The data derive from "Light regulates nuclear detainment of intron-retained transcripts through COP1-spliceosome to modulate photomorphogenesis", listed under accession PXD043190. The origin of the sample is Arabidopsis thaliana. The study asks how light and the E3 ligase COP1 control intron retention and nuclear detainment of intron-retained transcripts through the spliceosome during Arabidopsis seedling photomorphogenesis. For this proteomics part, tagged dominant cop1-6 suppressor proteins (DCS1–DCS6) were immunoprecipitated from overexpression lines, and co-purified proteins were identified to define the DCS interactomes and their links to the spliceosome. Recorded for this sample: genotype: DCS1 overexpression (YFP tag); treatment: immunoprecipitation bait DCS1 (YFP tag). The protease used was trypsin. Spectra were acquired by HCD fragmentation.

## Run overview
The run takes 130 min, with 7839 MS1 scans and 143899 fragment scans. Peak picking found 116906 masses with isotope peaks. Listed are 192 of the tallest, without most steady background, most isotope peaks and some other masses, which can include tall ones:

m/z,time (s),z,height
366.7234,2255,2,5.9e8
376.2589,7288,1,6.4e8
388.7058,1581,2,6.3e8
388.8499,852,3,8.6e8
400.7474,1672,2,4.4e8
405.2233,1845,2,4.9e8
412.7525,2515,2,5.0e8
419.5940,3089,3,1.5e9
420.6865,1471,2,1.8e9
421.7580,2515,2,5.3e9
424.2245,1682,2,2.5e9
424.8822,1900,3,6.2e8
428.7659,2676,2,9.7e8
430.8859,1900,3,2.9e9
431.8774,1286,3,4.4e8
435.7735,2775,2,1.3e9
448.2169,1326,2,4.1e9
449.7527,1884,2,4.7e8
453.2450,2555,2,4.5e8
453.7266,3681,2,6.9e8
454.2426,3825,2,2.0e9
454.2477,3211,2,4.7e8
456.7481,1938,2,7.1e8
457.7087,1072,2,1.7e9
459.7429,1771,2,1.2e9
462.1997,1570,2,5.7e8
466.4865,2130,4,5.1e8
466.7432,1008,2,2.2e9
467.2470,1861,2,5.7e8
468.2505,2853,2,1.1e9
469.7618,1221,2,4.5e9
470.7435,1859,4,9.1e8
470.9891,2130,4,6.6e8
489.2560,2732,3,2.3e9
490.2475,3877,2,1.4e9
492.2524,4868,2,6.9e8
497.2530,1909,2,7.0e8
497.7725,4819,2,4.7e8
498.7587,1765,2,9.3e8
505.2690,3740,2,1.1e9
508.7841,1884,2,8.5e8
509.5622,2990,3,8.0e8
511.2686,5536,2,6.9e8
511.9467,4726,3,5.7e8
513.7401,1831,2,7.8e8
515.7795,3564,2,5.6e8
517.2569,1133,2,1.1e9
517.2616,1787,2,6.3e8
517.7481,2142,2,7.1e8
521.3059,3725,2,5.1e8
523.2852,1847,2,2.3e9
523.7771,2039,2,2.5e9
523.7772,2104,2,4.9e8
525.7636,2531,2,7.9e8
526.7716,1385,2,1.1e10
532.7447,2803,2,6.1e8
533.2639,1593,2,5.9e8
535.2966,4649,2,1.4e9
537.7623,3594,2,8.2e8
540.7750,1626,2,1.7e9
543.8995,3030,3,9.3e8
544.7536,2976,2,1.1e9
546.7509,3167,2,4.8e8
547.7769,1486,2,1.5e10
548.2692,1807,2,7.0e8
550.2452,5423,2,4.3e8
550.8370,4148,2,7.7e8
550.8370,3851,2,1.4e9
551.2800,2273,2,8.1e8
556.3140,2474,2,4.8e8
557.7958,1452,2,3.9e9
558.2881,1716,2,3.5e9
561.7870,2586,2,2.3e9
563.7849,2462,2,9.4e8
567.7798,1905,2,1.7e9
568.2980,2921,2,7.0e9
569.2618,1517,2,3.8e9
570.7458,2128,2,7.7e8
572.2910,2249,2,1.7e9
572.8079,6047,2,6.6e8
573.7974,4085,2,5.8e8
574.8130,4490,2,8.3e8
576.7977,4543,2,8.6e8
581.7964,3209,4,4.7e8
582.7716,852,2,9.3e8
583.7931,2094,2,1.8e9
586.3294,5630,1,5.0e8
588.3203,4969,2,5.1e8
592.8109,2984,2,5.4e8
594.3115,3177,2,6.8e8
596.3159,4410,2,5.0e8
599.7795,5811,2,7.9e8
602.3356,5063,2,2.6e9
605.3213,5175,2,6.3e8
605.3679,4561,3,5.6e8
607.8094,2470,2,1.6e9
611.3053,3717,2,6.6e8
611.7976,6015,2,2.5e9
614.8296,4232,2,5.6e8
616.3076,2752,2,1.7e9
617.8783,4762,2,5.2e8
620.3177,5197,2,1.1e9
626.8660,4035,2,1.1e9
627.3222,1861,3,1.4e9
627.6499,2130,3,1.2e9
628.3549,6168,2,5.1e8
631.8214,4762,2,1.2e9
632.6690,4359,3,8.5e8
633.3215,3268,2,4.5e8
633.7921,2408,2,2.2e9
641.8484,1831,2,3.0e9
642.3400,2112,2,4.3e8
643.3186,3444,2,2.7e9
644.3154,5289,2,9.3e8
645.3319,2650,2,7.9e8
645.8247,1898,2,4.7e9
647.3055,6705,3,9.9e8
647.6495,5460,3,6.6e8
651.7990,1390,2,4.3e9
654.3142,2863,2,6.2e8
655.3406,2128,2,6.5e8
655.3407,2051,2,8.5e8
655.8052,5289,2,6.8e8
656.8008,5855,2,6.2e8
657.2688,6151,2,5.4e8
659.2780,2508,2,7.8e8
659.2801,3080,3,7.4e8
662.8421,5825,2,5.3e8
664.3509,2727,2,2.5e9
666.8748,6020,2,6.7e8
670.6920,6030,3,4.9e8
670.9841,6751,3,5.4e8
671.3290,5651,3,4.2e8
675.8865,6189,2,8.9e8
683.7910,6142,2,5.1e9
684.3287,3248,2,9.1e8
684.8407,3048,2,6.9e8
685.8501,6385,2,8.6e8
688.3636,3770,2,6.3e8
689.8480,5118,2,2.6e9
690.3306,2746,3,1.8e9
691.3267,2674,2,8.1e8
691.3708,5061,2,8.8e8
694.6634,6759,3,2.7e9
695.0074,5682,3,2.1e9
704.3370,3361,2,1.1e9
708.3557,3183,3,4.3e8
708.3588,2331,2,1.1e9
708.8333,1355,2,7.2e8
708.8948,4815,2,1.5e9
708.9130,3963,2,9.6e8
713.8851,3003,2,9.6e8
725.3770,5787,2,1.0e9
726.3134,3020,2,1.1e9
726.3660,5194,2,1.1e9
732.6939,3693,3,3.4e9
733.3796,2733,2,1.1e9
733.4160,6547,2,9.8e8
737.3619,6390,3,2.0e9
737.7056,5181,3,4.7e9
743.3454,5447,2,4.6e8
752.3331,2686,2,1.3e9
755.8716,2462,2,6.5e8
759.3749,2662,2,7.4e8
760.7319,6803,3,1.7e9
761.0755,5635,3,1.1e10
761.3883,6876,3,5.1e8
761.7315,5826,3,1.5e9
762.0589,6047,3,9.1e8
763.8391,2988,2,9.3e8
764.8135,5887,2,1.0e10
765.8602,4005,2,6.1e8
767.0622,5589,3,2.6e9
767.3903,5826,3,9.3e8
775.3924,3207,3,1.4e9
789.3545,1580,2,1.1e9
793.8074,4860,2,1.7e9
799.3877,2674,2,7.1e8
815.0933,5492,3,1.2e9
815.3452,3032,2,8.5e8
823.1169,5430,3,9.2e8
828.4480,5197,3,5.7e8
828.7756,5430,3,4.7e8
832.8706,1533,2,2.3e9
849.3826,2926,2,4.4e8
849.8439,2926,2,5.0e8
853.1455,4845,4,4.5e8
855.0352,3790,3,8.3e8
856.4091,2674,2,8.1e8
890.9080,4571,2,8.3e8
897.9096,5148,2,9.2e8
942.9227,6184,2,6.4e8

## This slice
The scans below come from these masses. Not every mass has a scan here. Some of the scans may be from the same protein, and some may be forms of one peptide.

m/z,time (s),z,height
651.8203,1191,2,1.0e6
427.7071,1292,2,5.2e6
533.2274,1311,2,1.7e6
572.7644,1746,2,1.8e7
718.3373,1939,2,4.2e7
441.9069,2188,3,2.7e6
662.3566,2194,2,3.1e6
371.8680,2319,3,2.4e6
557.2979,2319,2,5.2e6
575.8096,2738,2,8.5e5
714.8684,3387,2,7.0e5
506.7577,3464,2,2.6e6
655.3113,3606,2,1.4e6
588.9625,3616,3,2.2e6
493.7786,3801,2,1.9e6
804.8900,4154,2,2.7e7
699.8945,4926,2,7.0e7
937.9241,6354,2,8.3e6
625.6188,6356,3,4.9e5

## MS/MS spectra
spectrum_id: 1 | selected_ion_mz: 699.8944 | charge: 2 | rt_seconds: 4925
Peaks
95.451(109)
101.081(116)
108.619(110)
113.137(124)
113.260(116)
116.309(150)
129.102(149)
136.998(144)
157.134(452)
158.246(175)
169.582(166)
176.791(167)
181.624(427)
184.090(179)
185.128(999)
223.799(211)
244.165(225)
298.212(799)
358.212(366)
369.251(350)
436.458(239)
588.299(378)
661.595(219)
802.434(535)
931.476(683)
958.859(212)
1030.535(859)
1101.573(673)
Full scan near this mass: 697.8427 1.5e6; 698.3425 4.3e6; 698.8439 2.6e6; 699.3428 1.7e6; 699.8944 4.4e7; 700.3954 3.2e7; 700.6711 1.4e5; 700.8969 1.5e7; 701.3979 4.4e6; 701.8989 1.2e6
Proposed peptides: {"ALLAVETLTENPK": "99%"}
Protein: Elongation factor Tu, chloroplastic (TUFA, P17745)
Annotation:
129.102,y1-18
157.134,a2
185.128,b2
244.165,y2
298.212,b3
358.212,y3
369.251,b4
588.299,y5
802.434,y7
931.476,y8
1030.535,y9
1101.573,y10

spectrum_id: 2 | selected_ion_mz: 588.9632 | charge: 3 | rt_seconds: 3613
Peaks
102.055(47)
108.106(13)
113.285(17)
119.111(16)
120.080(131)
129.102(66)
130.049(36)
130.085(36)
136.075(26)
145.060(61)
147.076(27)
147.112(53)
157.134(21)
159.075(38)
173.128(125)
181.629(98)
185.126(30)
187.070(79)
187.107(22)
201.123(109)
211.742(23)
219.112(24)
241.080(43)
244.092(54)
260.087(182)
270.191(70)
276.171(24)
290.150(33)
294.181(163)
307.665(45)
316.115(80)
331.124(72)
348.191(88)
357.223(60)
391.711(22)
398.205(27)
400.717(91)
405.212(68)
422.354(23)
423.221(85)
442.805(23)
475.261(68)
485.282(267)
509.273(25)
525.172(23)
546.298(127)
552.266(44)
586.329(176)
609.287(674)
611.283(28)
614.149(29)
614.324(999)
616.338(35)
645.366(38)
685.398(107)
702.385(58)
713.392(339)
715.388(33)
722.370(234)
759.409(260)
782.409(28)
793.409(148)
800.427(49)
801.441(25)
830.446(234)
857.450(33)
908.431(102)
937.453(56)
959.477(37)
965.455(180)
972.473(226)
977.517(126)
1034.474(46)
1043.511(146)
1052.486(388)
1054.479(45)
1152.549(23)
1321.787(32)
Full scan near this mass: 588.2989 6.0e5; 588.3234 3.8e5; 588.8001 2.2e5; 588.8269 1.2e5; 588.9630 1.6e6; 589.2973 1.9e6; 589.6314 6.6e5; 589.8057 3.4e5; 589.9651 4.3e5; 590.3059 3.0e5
Proposed peptides: {"RISQEVSGDALGEEFK": "50%", "RLSQEVSGDALGEEFK": "50%"}
Protein: Small ribosomal subunit protein eS6y (RPS6B, P51430) (or a close relative)
Annotation for the first candidate:
102.055,immonium E
120.080,immonium F
129.102,y1-18
130.085,y1-17
145.060,int(SG)
147.112,y1
157.134,int(AL-28)
159.075,int(DA-28)
173.128,int(IS-28)
185.126,int(AL)
187.070,int(DA)
187.107,int(VS)
201.123,int(IS)
244.092,int(GDA)
260.087,int(SGD)
270.191,b2
276.171,y2-18
294.181,y2
307.665,b5^2
316.115,int(GEE)
331.124,int(SGDA)
348.191,b6-18^2
357.223,b3
391.711,b7-18^2
400.717,b7^2
405.212,y3-18
423.221,y3
485.282,b4
552.266,y4
586.329,a5
609.287,y5
614.324,b5
685.398,a6
713.392,b6
722.370,y6
782.409,b7-18
793.409,y7
800.427,b7
857.450,b8
908.431,y8
965.455,y9
972.473,b9
1034.474,y10-18
1043.511,b10
1052.486,y10

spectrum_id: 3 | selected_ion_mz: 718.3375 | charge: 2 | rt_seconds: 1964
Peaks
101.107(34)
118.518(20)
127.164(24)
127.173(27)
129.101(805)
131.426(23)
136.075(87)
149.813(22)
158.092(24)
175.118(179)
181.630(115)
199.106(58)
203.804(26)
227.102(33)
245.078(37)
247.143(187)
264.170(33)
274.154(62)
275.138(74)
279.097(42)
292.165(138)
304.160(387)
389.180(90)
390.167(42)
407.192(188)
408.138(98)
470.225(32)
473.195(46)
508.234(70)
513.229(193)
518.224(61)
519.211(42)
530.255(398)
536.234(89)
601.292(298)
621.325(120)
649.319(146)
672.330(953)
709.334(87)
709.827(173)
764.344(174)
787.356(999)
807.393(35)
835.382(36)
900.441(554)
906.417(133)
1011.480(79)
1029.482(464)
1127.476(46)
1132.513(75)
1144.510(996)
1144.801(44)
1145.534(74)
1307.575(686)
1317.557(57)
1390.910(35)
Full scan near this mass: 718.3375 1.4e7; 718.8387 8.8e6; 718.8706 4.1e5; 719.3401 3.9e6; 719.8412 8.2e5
Proposed peptides: {"KYDEIDAAPEER": "99%"}
Protein: Elongation factor Tu, chloroplastic (TUFA, P17745)
Annotation:
101.107,a1
136.075,immonium Y
158.092,y1-17
175.118,y1
199.106,int(PE-28)
227.102,int(PE)
245.078,int(DE)
264.170,a2
274.154,b2-18
275.138,b2-17
279.097,int(YD)
292.165,b2
304.160,y2
389.180,b3-18
390.167,b3-17
407.192,b3
408.138,int(YDE)
513.229,y4-17
518.224,b4-18
519.211,b4-17
530.255,y4
536.234,b4
601.292,y5
621.325,a5
649.319,b5
672.330,y6
709.334,prec-18^2
709.827,prec-17^2
764.344,b6
787.356,y7
835.382,b7
900.441,y8
906.417,b8
1011.480,y9-18
1029.482,y9
1127.476,y10-17
1132.513,b10
1144.510,y10
1307.575,y11

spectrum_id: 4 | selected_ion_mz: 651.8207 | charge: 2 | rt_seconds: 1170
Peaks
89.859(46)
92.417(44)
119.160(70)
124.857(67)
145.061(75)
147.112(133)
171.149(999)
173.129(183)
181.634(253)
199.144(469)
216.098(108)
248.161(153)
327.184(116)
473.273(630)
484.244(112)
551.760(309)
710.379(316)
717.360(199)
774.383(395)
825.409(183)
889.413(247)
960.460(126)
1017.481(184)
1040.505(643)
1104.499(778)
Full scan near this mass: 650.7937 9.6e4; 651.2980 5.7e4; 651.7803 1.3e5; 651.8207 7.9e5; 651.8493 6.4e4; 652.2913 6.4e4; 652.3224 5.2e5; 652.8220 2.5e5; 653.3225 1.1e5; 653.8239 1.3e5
Proposed peptides: {"VVSGADGPM[Oxidation]PQTK": "98%"}
Protein: Elongation factor Tu, chloroplastic (TUFA, P17745)
Annotation:
145.061,int(SG)
147.112,y1
171.149,a2
199.144,b2
216.098,int(SGA)
248.161,y2
473.273,y4
710.379,y7-64
717.360,y6
774.383,y7
825.409,y8-64
889.413,y8
1040.505,y11-64
1104.499,y11

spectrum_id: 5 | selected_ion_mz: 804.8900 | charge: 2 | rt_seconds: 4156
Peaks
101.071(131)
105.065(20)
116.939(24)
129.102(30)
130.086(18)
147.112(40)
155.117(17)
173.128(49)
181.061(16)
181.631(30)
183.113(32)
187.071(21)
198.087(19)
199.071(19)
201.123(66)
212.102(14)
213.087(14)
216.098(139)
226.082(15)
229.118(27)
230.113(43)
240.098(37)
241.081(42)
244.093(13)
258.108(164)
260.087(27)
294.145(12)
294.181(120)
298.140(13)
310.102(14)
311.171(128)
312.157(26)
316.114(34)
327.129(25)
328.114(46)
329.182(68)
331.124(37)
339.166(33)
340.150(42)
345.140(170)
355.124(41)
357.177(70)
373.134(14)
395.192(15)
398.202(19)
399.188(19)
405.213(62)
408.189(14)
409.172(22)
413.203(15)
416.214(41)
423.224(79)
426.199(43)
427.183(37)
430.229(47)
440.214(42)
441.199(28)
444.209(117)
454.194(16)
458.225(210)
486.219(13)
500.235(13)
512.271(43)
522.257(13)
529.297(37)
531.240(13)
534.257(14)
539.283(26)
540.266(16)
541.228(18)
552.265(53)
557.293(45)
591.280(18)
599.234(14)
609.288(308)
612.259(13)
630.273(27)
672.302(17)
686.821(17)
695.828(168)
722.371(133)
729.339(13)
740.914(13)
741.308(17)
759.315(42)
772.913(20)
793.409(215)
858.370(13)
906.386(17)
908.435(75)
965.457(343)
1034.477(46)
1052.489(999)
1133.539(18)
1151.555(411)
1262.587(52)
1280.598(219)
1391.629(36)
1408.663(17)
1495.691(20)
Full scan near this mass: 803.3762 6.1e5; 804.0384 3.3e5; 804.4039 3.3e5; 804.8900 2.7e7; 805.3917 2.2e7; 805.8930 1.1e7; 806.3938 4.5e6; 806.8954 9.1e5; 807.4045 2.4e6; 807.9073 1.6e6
Proposed peptides: {"ISQEVSGDALGEEFK": "50%", "LSQEVSGDALGEEFK": "50%"}
Protein: Small ribosomal subunit protein eS6y (RPS6B, P51430) (or a close relative)
Annotation for the first candidate:
101.071,immonium Q
129.102,y1-18
130.086,y1-17
147.112,y1
173.128,a2
183.113,b2-18
187.071,int(DA)
198.087,int(SQ-18)
201.123,b2
216.098,int(SQ)
229.118,int(EV)
230.113,int(QE-28)
240.098,int(QE-18)
244.093,int(GDA)
258.108,int(QE)
260.087,int(SGD)
294.181,y2
311.171,b3-18
312.157,b3-17
316.114,int(GEE)
327.129,int(SQE-18)
329.182,b3
331.124,int(SGDA)
339.166,int(QEV-18)
345.140,int(SQE)
357.177,int(QEV)
405.213,y3-18
423.224,y3
430.229,a4
440.214,b4-18
441.199,b4-17
444.209,int(SQEV)
458.225,b4
529.297,a5
534.257,y4-18
539.283,b5-18
540.266,b5-17
552.265,y4
557.293,b5
591.280,y5-18
609.288,y5
695.828,y13-18^2
722.371,y6
793.409,y7
908.435,y8
965.457,y9
1034.477,y10-18
1052.489,y10
1133.539,y11-18
1151.555,y11
1262.587,y12-18
1280.598,y12
1391.629,y13-17
1408.663,y13
1495.691,y14

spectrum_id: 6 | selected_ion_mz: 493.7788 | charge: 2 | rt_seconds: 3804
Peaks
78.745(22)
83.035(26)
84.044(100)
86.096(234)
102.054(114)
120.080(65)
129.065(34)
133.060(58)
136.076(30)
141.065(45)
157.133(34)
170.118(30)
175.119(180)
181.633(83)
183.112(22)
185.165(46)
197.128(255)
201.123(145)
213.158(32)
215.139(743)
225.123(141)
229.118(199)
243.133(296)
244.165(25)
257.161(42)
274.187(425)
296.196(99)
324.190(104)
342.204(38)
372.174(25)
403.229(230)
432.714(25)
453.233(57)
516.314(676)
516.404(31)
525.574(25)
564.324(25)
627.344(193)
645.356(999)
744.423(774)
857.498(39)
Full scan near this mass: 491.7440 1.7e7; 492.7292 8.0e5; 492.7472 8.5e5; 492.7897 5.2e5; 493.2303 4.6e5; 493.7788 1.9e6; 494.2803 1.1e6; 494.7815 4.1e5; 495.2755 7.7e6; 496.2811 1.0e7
Proposed peptides: {"ELVELEVR": "99%"}
Protein: Elongation factor Tu, chloroplastic (TUFA, P17745)
Annotation:
84.044,immonium E-18
86.096,immonium L/I
102.054,a1
175.119,y1
185.165,int(LV-28)
201.123,int(VE-28)
213.158,int(LV)
215.139,a2
225.123,b2-18
229.118,int(VE)
243.133,b2
257.161,y2-17
274.187,y2
324.190,b3-18
342.204,b3
372.174,int(ELE)
403.229,y3
453.233,b4-18
516.314,y4
627.344,y5-18
645.356,y5
744.423,y6

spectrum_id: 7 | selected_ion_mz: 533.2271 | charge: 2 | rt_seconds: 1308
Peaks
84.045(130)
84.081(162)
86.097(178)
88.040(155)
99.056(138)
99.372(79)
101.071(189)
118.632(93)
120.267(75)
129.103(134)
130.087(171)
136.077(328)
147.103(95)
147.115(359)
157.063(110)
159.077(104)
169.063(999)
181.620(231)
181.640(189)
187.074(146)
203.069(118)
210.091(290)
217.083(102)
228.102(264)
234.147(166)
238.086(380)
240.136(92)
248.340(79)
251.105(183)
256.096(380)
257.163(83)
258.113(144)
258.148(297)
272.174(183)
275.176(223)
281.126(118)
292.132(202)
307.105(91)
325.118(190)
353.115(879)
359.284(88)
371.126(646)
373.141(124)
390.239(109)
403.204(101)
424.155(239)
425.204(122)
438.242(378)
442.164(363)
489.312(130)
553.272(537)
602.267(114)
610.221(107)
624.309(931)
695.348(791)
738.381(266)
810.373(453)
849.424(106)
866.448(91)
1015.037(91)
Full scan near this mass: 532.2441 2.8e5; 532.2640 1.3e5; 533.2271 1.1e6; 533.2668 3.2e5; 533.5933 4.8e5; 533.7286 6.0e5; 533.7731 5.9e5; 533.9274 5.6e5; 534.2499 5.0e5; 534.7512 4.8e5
Proposed peptides: {"AN[Ammonia-loss]SDAADYQK": "75%"}
Protein: Small ribosomal subunit protein eS6y (RPS6B, P51430) (or a close relative), if the peptide is right
Annotation:
84.045,immonium Q-17
84.081,immonium K-17
88.040,immonium D
101.071,immonium Q
129.103,y1-18
130.087,y1-17
136.077,immonium Y
147.115,y1
169.063,b2
187.074,int(DA)
203.069,int(SD)
228.102,a3
238.086,b3-18
256.096,b3
257.163,y2-18
258.113,int(DAA)
258.148,y2-17
275.176,y2
292.132,int(YQ)
353.115,b4-18
371.126,b4
373.141,int(DAAD)
424.155,b5-18
438.242,y3
442.164,b5
553.272,y4
610.221,b7-18
624.309,y5
695.348,y6
810.373,y7

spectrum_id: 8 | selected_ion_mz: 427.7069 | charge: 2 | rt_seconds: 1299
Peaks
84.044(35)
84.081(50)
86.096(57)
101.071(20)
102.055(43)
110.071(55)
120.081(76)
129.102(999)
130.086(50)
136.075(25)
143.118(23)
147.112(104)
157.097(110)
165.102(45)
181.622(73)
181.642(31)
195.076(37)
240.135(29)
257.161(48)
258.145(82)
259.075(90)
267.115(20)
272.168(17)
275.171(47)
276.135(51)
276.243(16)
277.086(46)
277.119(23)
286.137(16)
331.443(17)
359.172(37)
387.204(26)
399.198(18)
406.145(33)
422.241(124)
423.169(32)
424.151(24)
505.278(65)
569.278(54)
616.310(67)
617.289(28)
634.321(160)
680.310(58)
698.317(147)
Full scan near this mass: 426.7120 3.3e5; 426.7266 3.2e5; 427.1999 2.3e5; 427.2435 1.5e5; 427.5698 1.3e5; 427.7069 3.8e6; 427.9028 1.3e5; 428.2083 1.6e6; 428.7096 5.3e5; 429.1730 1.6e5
Proposed peptides: {"GVEM[Oxidation]FQK": "99%"}
Protein: Elongation factor Tu, chloroplastic (TUFA, P17745)
Annotation:
84.044,immonium E-18
84.081,immonium K-17
101.071,immonium Q
102.055,immonium E
120.081,immonium F
129.102,a2
130.086,y1-17
147.112,y1
157.097,b2
257.161,y2-18
258.145,a3
259.075,int(EM[Oxidation]-18)
275.171,y2
276.135,int(FQ)
277.086,int(EM[Oxidation])
286.137,b3
399.198,y6^2
406.145,int(EM[Oxidation]F-18)
422.241,y3
423.169,int(M[Oxidation]FQ)
424.151,int(EM[Oxidation]F)
505.278,y4-64
569.278,y4
634.321,y5-64
680.310,y5-18
698.317,y5

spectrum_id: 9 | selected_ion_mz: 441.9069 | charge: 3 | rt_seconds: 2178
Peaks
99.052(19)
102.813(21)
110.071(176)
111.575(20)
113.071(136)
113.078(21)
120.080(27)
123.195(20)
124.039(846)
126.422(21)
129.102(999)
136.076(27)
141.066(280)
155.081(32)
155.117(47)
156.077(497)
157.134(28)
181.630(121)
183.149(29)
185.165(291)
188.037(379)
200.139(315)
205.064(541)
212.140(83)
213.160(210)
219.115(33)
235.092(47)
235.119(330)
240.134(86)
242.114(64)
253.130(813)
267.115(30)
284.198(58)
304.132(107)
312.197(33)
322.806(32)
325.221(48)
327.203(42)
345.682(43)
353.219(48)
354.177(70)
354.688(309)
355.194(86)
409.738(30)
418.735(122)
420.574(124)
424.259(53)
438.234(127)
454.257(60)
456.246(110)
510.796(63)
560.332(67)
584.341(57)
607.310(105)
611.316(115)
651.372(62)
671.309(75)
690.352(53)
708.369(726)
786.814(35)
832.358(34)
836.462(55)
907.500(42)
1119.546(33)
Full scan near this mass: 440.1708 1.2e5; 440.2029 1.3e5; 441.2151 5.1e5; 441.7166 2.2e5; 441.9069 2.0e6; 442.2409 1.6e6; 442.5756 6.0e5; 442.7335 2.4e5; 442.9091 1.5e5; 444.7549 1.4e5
Proposed peptides: {"GM[Oxidation]VLAKPGSITPH": "99%"}
Protein: Elongation factor Tu, chloroplastic (TUFA, P17745)
Annotation:
110.071,immonium H
141.066,b2-64
155.081,int(PG)
156.077,y1
185.165,int(VL-28)
200.139,int(AK)
205.064,b2
213.160,int(VL)
235.119,y2-18
240.134,b3-64
242.114,int(PGS)
253.130,y2
284.198,int(VLA)
304.132,b3
345.682,y7-18^2
353.219,b4-64
354.177,y3
354.688,y7^2
418.735,y8^2
420.574,prec-64^3
424.259,b5-64
454.257,y9^2
456.246,int(PGSIT)
510.796,y10^2
560.332,y11^2
611.316,y6
690.352,y7-18
708.369,y7
836.462,y8
907.500,y9

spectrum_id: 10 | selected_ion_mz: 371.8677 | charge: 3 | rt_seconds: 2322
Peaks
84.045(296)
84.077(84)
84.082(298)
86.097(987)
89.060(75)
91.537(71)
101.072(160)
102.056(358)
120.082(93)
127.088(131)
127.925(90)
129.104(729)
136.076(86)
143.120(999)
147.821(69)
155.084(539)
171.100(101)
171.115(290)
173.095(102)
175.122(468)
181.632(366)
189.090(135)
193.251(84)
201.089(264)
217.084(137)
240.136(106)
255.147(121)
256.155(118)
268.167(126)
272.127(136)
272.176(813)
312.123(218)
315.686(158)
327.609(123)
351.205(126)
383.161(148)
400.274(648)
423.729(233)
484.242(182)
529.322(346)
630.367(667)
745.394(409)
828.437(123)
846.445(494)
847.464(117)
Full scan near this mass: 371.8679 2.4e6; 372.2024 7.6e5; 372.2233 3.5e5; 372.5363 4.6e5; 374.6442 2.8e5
Proposed peptides: {"PGLTDTEKPR": "99%"}
Protein: Small ribosomal subunit protein eS6y (RPS6B, P51430) (or a close relative)
Annotation:
84.045,immonium E-18
84.082,immonium K-17
86.097,immonium L/I
102.056,immonium E
127.088,a2
143.120,int(GL-28)
155.084,b2
171.115,int(GL)
175.122,y1
189.090,int(TD-28)
217.084,int(TD)
255.147,y2-17
256.155,y4-18^2
268.167,b3
272.176,y2
315.686,y5^2
351.205,b4-18
400.274,y3
423.729,y7^2
484.242,b5
529.322,y4
630.367,y5
745.394,y6
828.437,y7-18
846.445,y7

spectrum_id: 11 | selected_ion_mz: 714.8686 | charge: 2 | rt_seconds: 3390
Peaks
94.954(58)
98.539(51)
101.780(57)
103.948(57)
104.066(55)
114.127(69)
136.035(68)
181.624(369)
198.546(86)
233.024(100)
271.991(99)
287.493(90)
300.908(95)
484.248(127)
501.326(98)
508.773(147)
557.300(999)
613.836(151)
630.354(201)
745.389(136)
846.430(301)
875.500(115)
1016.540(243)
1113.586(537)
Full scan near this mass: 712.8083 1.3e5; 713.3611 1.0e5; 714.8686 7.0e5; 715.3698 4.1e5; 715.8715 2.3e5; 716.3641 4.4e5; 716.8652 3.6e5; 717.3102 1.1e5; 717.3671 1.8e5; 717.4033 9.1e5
Relative to scan 10, this peptide measures about 315.14 Da heavier. The peaks in common include scan 10's y5, y6 and y7.
Proposed peptides: {"SDLPGLTDTEKPR": "99%"}
Protein: Small ribosomal subunit protein eS6y (RPS6B, P51430)
Annotation:
508.773,y9^2
557.300,y10^2
613.836,y11^2
630.354,y5
745.389,y6
846.430,y7
1016.540,y9
1113.586,y10

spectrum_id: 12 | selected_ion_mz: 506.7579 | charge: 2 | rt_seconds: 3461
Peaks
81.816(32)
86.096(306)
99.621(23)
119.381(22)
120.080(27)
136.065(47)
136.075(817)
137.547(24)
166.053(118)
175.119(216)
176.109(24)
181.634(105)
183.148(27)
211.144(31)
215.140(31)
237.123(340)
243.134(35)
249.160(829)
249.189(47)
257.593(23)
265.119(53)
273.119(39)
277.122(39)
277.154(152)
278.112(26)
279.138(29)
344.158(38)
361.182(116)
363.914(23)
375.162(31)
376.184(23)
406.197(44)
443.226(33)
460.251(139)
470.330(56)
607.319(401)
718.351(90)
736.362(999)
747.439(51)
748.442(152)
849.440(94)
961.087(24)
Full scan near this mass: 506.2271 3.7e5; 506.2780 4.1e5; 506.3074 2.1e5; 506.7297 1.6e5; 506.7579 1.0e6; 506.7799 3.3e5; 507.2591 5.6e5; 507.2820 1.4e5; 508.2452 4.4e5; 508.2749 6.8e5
Proposed peptides: {"YIEFVADR": "99%"}
Protein: Ribonucleoside-diphosphate reductase small chain C (TSO2, Q9LSD0) (or a close relative)
Annotation:
86.096,immonium L/I
120.080,immonium F
136.075,immonium Y
175.119,y1
215.140,int(IE-28)
243.134,int(IE)
249.160,a2
273.119,y2-17
277.154,b2
344.158,y3-17
361.182,y3
376.184,int(EFV)
406.197,b3
443.226,y4-17
460.251,y4
607.319,y5
718.351,y6-18
736.362,y6
849.440,y7

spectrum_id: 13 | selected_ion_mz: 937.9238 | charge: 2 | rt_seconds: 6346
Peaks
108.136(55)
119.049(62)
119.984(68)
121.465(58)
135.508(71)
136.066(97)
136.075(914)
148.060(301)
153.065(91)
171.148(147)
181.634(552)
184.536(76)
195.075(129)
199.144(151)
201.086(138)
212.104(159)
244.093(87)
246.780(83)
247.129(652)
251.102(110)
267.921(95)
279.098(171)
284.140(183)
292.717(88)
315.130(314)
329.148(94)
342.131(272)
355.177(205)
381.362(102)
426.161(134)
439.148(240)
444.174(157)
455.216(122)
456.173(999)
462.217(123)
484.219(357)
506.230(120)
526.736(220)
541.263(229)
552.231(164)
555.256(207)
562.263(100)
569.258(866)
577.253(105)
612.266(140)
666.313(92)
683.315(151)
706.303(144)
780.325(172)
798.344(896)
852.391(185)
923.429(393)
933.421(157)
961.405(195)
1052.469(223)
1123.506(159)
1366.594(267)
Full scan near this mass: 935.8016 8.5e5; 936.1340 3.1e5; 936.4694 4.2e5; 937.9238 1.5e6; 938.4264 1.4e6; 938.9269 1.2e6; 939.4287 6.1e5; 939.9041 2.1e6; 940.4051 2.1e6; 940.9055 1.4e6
Proposed peptides: {"NPEDIPWAEAGADYVVE": "99%"}
Protein: Glyceraldehyde-3-phosphate dehydrogenase GAPC1, cytosolic (GAPC1, P25858)
Annotation:
136.075,immonium Y
148.060,y1
171.148,int(VV-28)
195.075,b2-17
199.144,int(VV)
201.086,int(AE)
212.104,b2
244.093,int(GAD)
247.129,y2
251.102,int(DY-28)
279.098,int(DY)
284.140,int(PW)
315.130,int(AGAD)
329.148,int(AEAG)
342.131,int(PED)
355.177,int(PWA)
439.148,b4-17
455.216,int(PEDI)
456.173,b4
484.219,int(PWAE)
541.263,a5
552.231,b5-17
555.256,int(PWAEA)
569.258,b5
666.313,b6
852.391,b7
923.429,b8
1052.469,b9
1123.506,b10
1366.594,b13

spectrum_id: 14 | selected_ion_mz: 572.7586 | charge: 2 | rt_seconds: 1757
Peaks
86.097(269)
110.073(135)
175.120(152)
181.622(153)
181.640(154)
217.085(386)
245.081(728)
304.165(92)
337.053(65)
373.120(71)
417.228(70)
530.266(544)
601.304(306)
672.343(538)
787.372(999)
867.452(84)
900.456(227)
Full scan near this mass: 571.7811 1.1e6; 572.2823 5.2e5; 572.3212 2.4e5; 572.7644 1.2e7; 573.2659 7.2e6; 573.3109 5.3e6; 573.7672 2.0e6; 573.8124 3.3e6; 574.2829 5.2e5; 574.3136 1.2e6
Compared with scan 3, the neutral mass is about 291.16 Da lighter. Shared peaks include that scan's y1, y2, y4, y5, y6, y7 and y8. Shifted by that mass: that scan's b4 to 245.081 (b2 here).
Proposed peptides: {"DEIDAAPEER": "99%"}
Protein: Elongation factor Tu, chloroplastic (TUFA, P17745)
Annotation:
86.097,immonium L/I
175.120,y1
217.085,a2
245.081,b2
304.165,y2
530.266,y4
601.304,y5
672.343,y6
787.372,y7
900.456,y8

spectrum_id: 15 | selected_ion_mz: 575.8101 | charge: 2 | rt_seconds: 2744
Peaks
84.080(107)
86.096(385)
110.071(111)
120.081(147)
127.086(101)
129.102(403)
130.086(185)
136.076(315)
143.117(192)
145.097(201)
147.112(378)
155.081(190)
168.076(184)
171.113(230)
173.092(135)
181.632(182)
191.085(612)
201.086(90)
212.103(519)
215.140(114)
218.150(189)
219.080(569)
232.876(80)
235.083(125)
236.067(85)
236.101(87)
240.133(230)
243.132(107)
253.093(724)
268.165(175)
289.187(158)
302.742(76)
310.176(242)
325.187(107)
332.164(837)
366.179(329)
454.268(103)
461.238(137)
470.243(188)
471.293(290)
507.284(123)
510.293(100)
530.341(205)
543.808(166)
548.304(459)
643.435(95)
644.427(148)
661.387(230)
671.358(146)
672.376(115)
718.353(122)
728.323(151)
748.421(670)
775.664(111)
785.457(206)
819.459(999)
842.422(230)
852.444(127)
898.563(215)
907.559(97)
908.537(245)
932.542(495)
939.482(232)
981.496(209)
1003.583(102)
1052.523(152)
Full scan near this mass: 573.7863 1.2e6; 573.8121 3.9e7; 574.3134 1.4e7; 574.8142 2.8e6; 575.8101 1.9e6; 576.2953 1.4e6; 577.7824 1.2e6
Proposed peptides: {"M[Oxidation]ALASIGSSVAK": "99%"}
Protein: Elongation factor Tu, chloroplastic (TUFA, P17745)
Annotation:
84.080,immonium K-17
86.096,immonium L/I
129.102,y1-18
130.086,y1-17
147.112,y1
155.081,b2-64
191.085,a2
218.150,y2
219.080,b2
268.165,b3-64
332.164,b3
543.808,prec-64^2
548.304,y6
661.387,y7
748.421,y8
819.459,y9
932.542,y10
1003.583,y11

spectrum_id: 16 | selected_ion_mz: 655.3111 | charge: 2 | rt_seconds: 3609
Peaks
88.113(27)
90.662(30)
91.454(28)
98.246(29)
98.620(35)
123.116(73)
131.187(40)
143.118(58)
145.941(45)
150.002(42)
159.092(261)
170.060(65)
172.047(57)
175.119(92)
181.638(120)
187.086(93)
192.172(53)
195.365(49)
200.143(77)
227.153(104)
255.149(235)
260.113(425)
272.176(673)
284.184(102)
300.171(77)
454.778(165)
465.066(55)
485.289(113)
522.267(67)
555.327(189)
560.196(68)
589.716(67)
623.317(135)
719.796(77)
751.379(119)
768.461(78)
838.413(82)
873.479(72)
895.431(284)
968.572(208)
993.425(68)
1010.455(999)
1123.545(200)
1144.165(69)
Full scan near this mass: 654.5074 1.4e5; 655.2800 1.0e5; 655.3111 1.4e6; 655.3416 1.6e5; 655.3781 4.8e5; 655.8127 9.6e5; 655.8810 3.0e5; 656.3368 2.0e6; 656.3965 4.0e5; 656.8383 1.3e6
Proposed peptides: {"WIDGSQTFAER": "99%"}
Protein: Ribonucleoside-diphosphate reductase small chain C (TSO2, Q9LSD0)
Annotation:
159.092,immonium W
175.119,y1
272.176,a2
300.171,b2
522.267,y4
623.317,y5
751.379,y6
838.413,y7
895.431,y8
993.425,y9-17
1010.455,y9
1123.545,y10

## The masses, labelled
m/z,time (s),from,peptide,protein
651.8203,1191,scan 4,VVSGADGPM[Oxidation]PQTK,TUFA
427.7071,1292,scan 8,GVEM[Oxidation]FQK,TUFA
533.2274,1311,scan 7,AN[Ammonia-loss]SDAADYQK (uncertain),"RPS6B (or a close relative), if the peptide is right"
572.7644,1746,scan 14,DEIDAAPEER,TUFA
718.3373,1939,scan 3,KYDEIDAAPEER,TUFA
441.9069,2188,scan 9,GM[Oxidation]VLAKPGSITPH,TUFA
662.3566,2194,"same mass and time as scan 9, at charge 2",GM[Oxidation]VLAKPGSITPH,TUFA
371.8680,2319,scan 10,PGLTDTEKPR,RPS6B (or a close relative)
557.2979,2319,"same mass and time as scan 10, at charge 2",PGLTDTEKPR,RPS6B (or a close relative)
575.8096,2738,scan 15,M[Oxidation]ALASIGSSVAK,TUFA
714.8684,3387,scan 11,SDLPGLTDTEKPR,RPS6B
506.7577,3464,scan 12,YIEFVADR,TSO2 (or a close relative)
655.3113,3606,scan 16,WIDGSQTFAER,TSO2
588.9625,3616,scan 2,RISQEVSGDALGEEFK (I or L uncertain),RPS6B (or a close relative)
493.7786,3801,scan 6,ELVELEVR,TUFA
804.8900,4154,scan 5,ISQEVSGDALGEEFK (I or L uncertain),RPS6B (or a close relative)
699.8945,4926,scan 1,ALLAVETLTENPK,TUFA
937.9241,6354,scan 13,NPEDIPWAEAGADYVVE,GAPC1
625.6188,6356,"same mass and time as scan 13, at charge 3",NPEDIPWAEAGADYVVE,GAPC1

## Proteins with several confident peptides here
- Scans 1, 3, 4, 6, 8, 9, 14 and 15: 8 peptides of Elongation factor Tu, chloroplastic (TUFA, P17745). These scans cover residues 101-124, 172-184, 215-222, 242-254, 335-341 and 367-379 of its 476 residues.
- Scans 2, 5, 10 and 11: 4 peptides of Small ribosomal subunit protein eS6y (RPS6B, P51430). These scans cover residues 31-46 and 121-133 of its 249 residues. 3 of the peptides could also come from a close relative. Scan 7 may belong here too.
- Scans 12 and 16: 2 peptides of Ribonucleoside-diphosphate reductase small chain C (TSO2, Q9LSD0). These scans cover residues 151-161 and 260-267 of its 332 residues. 1 of the peptides could also come from a close relative.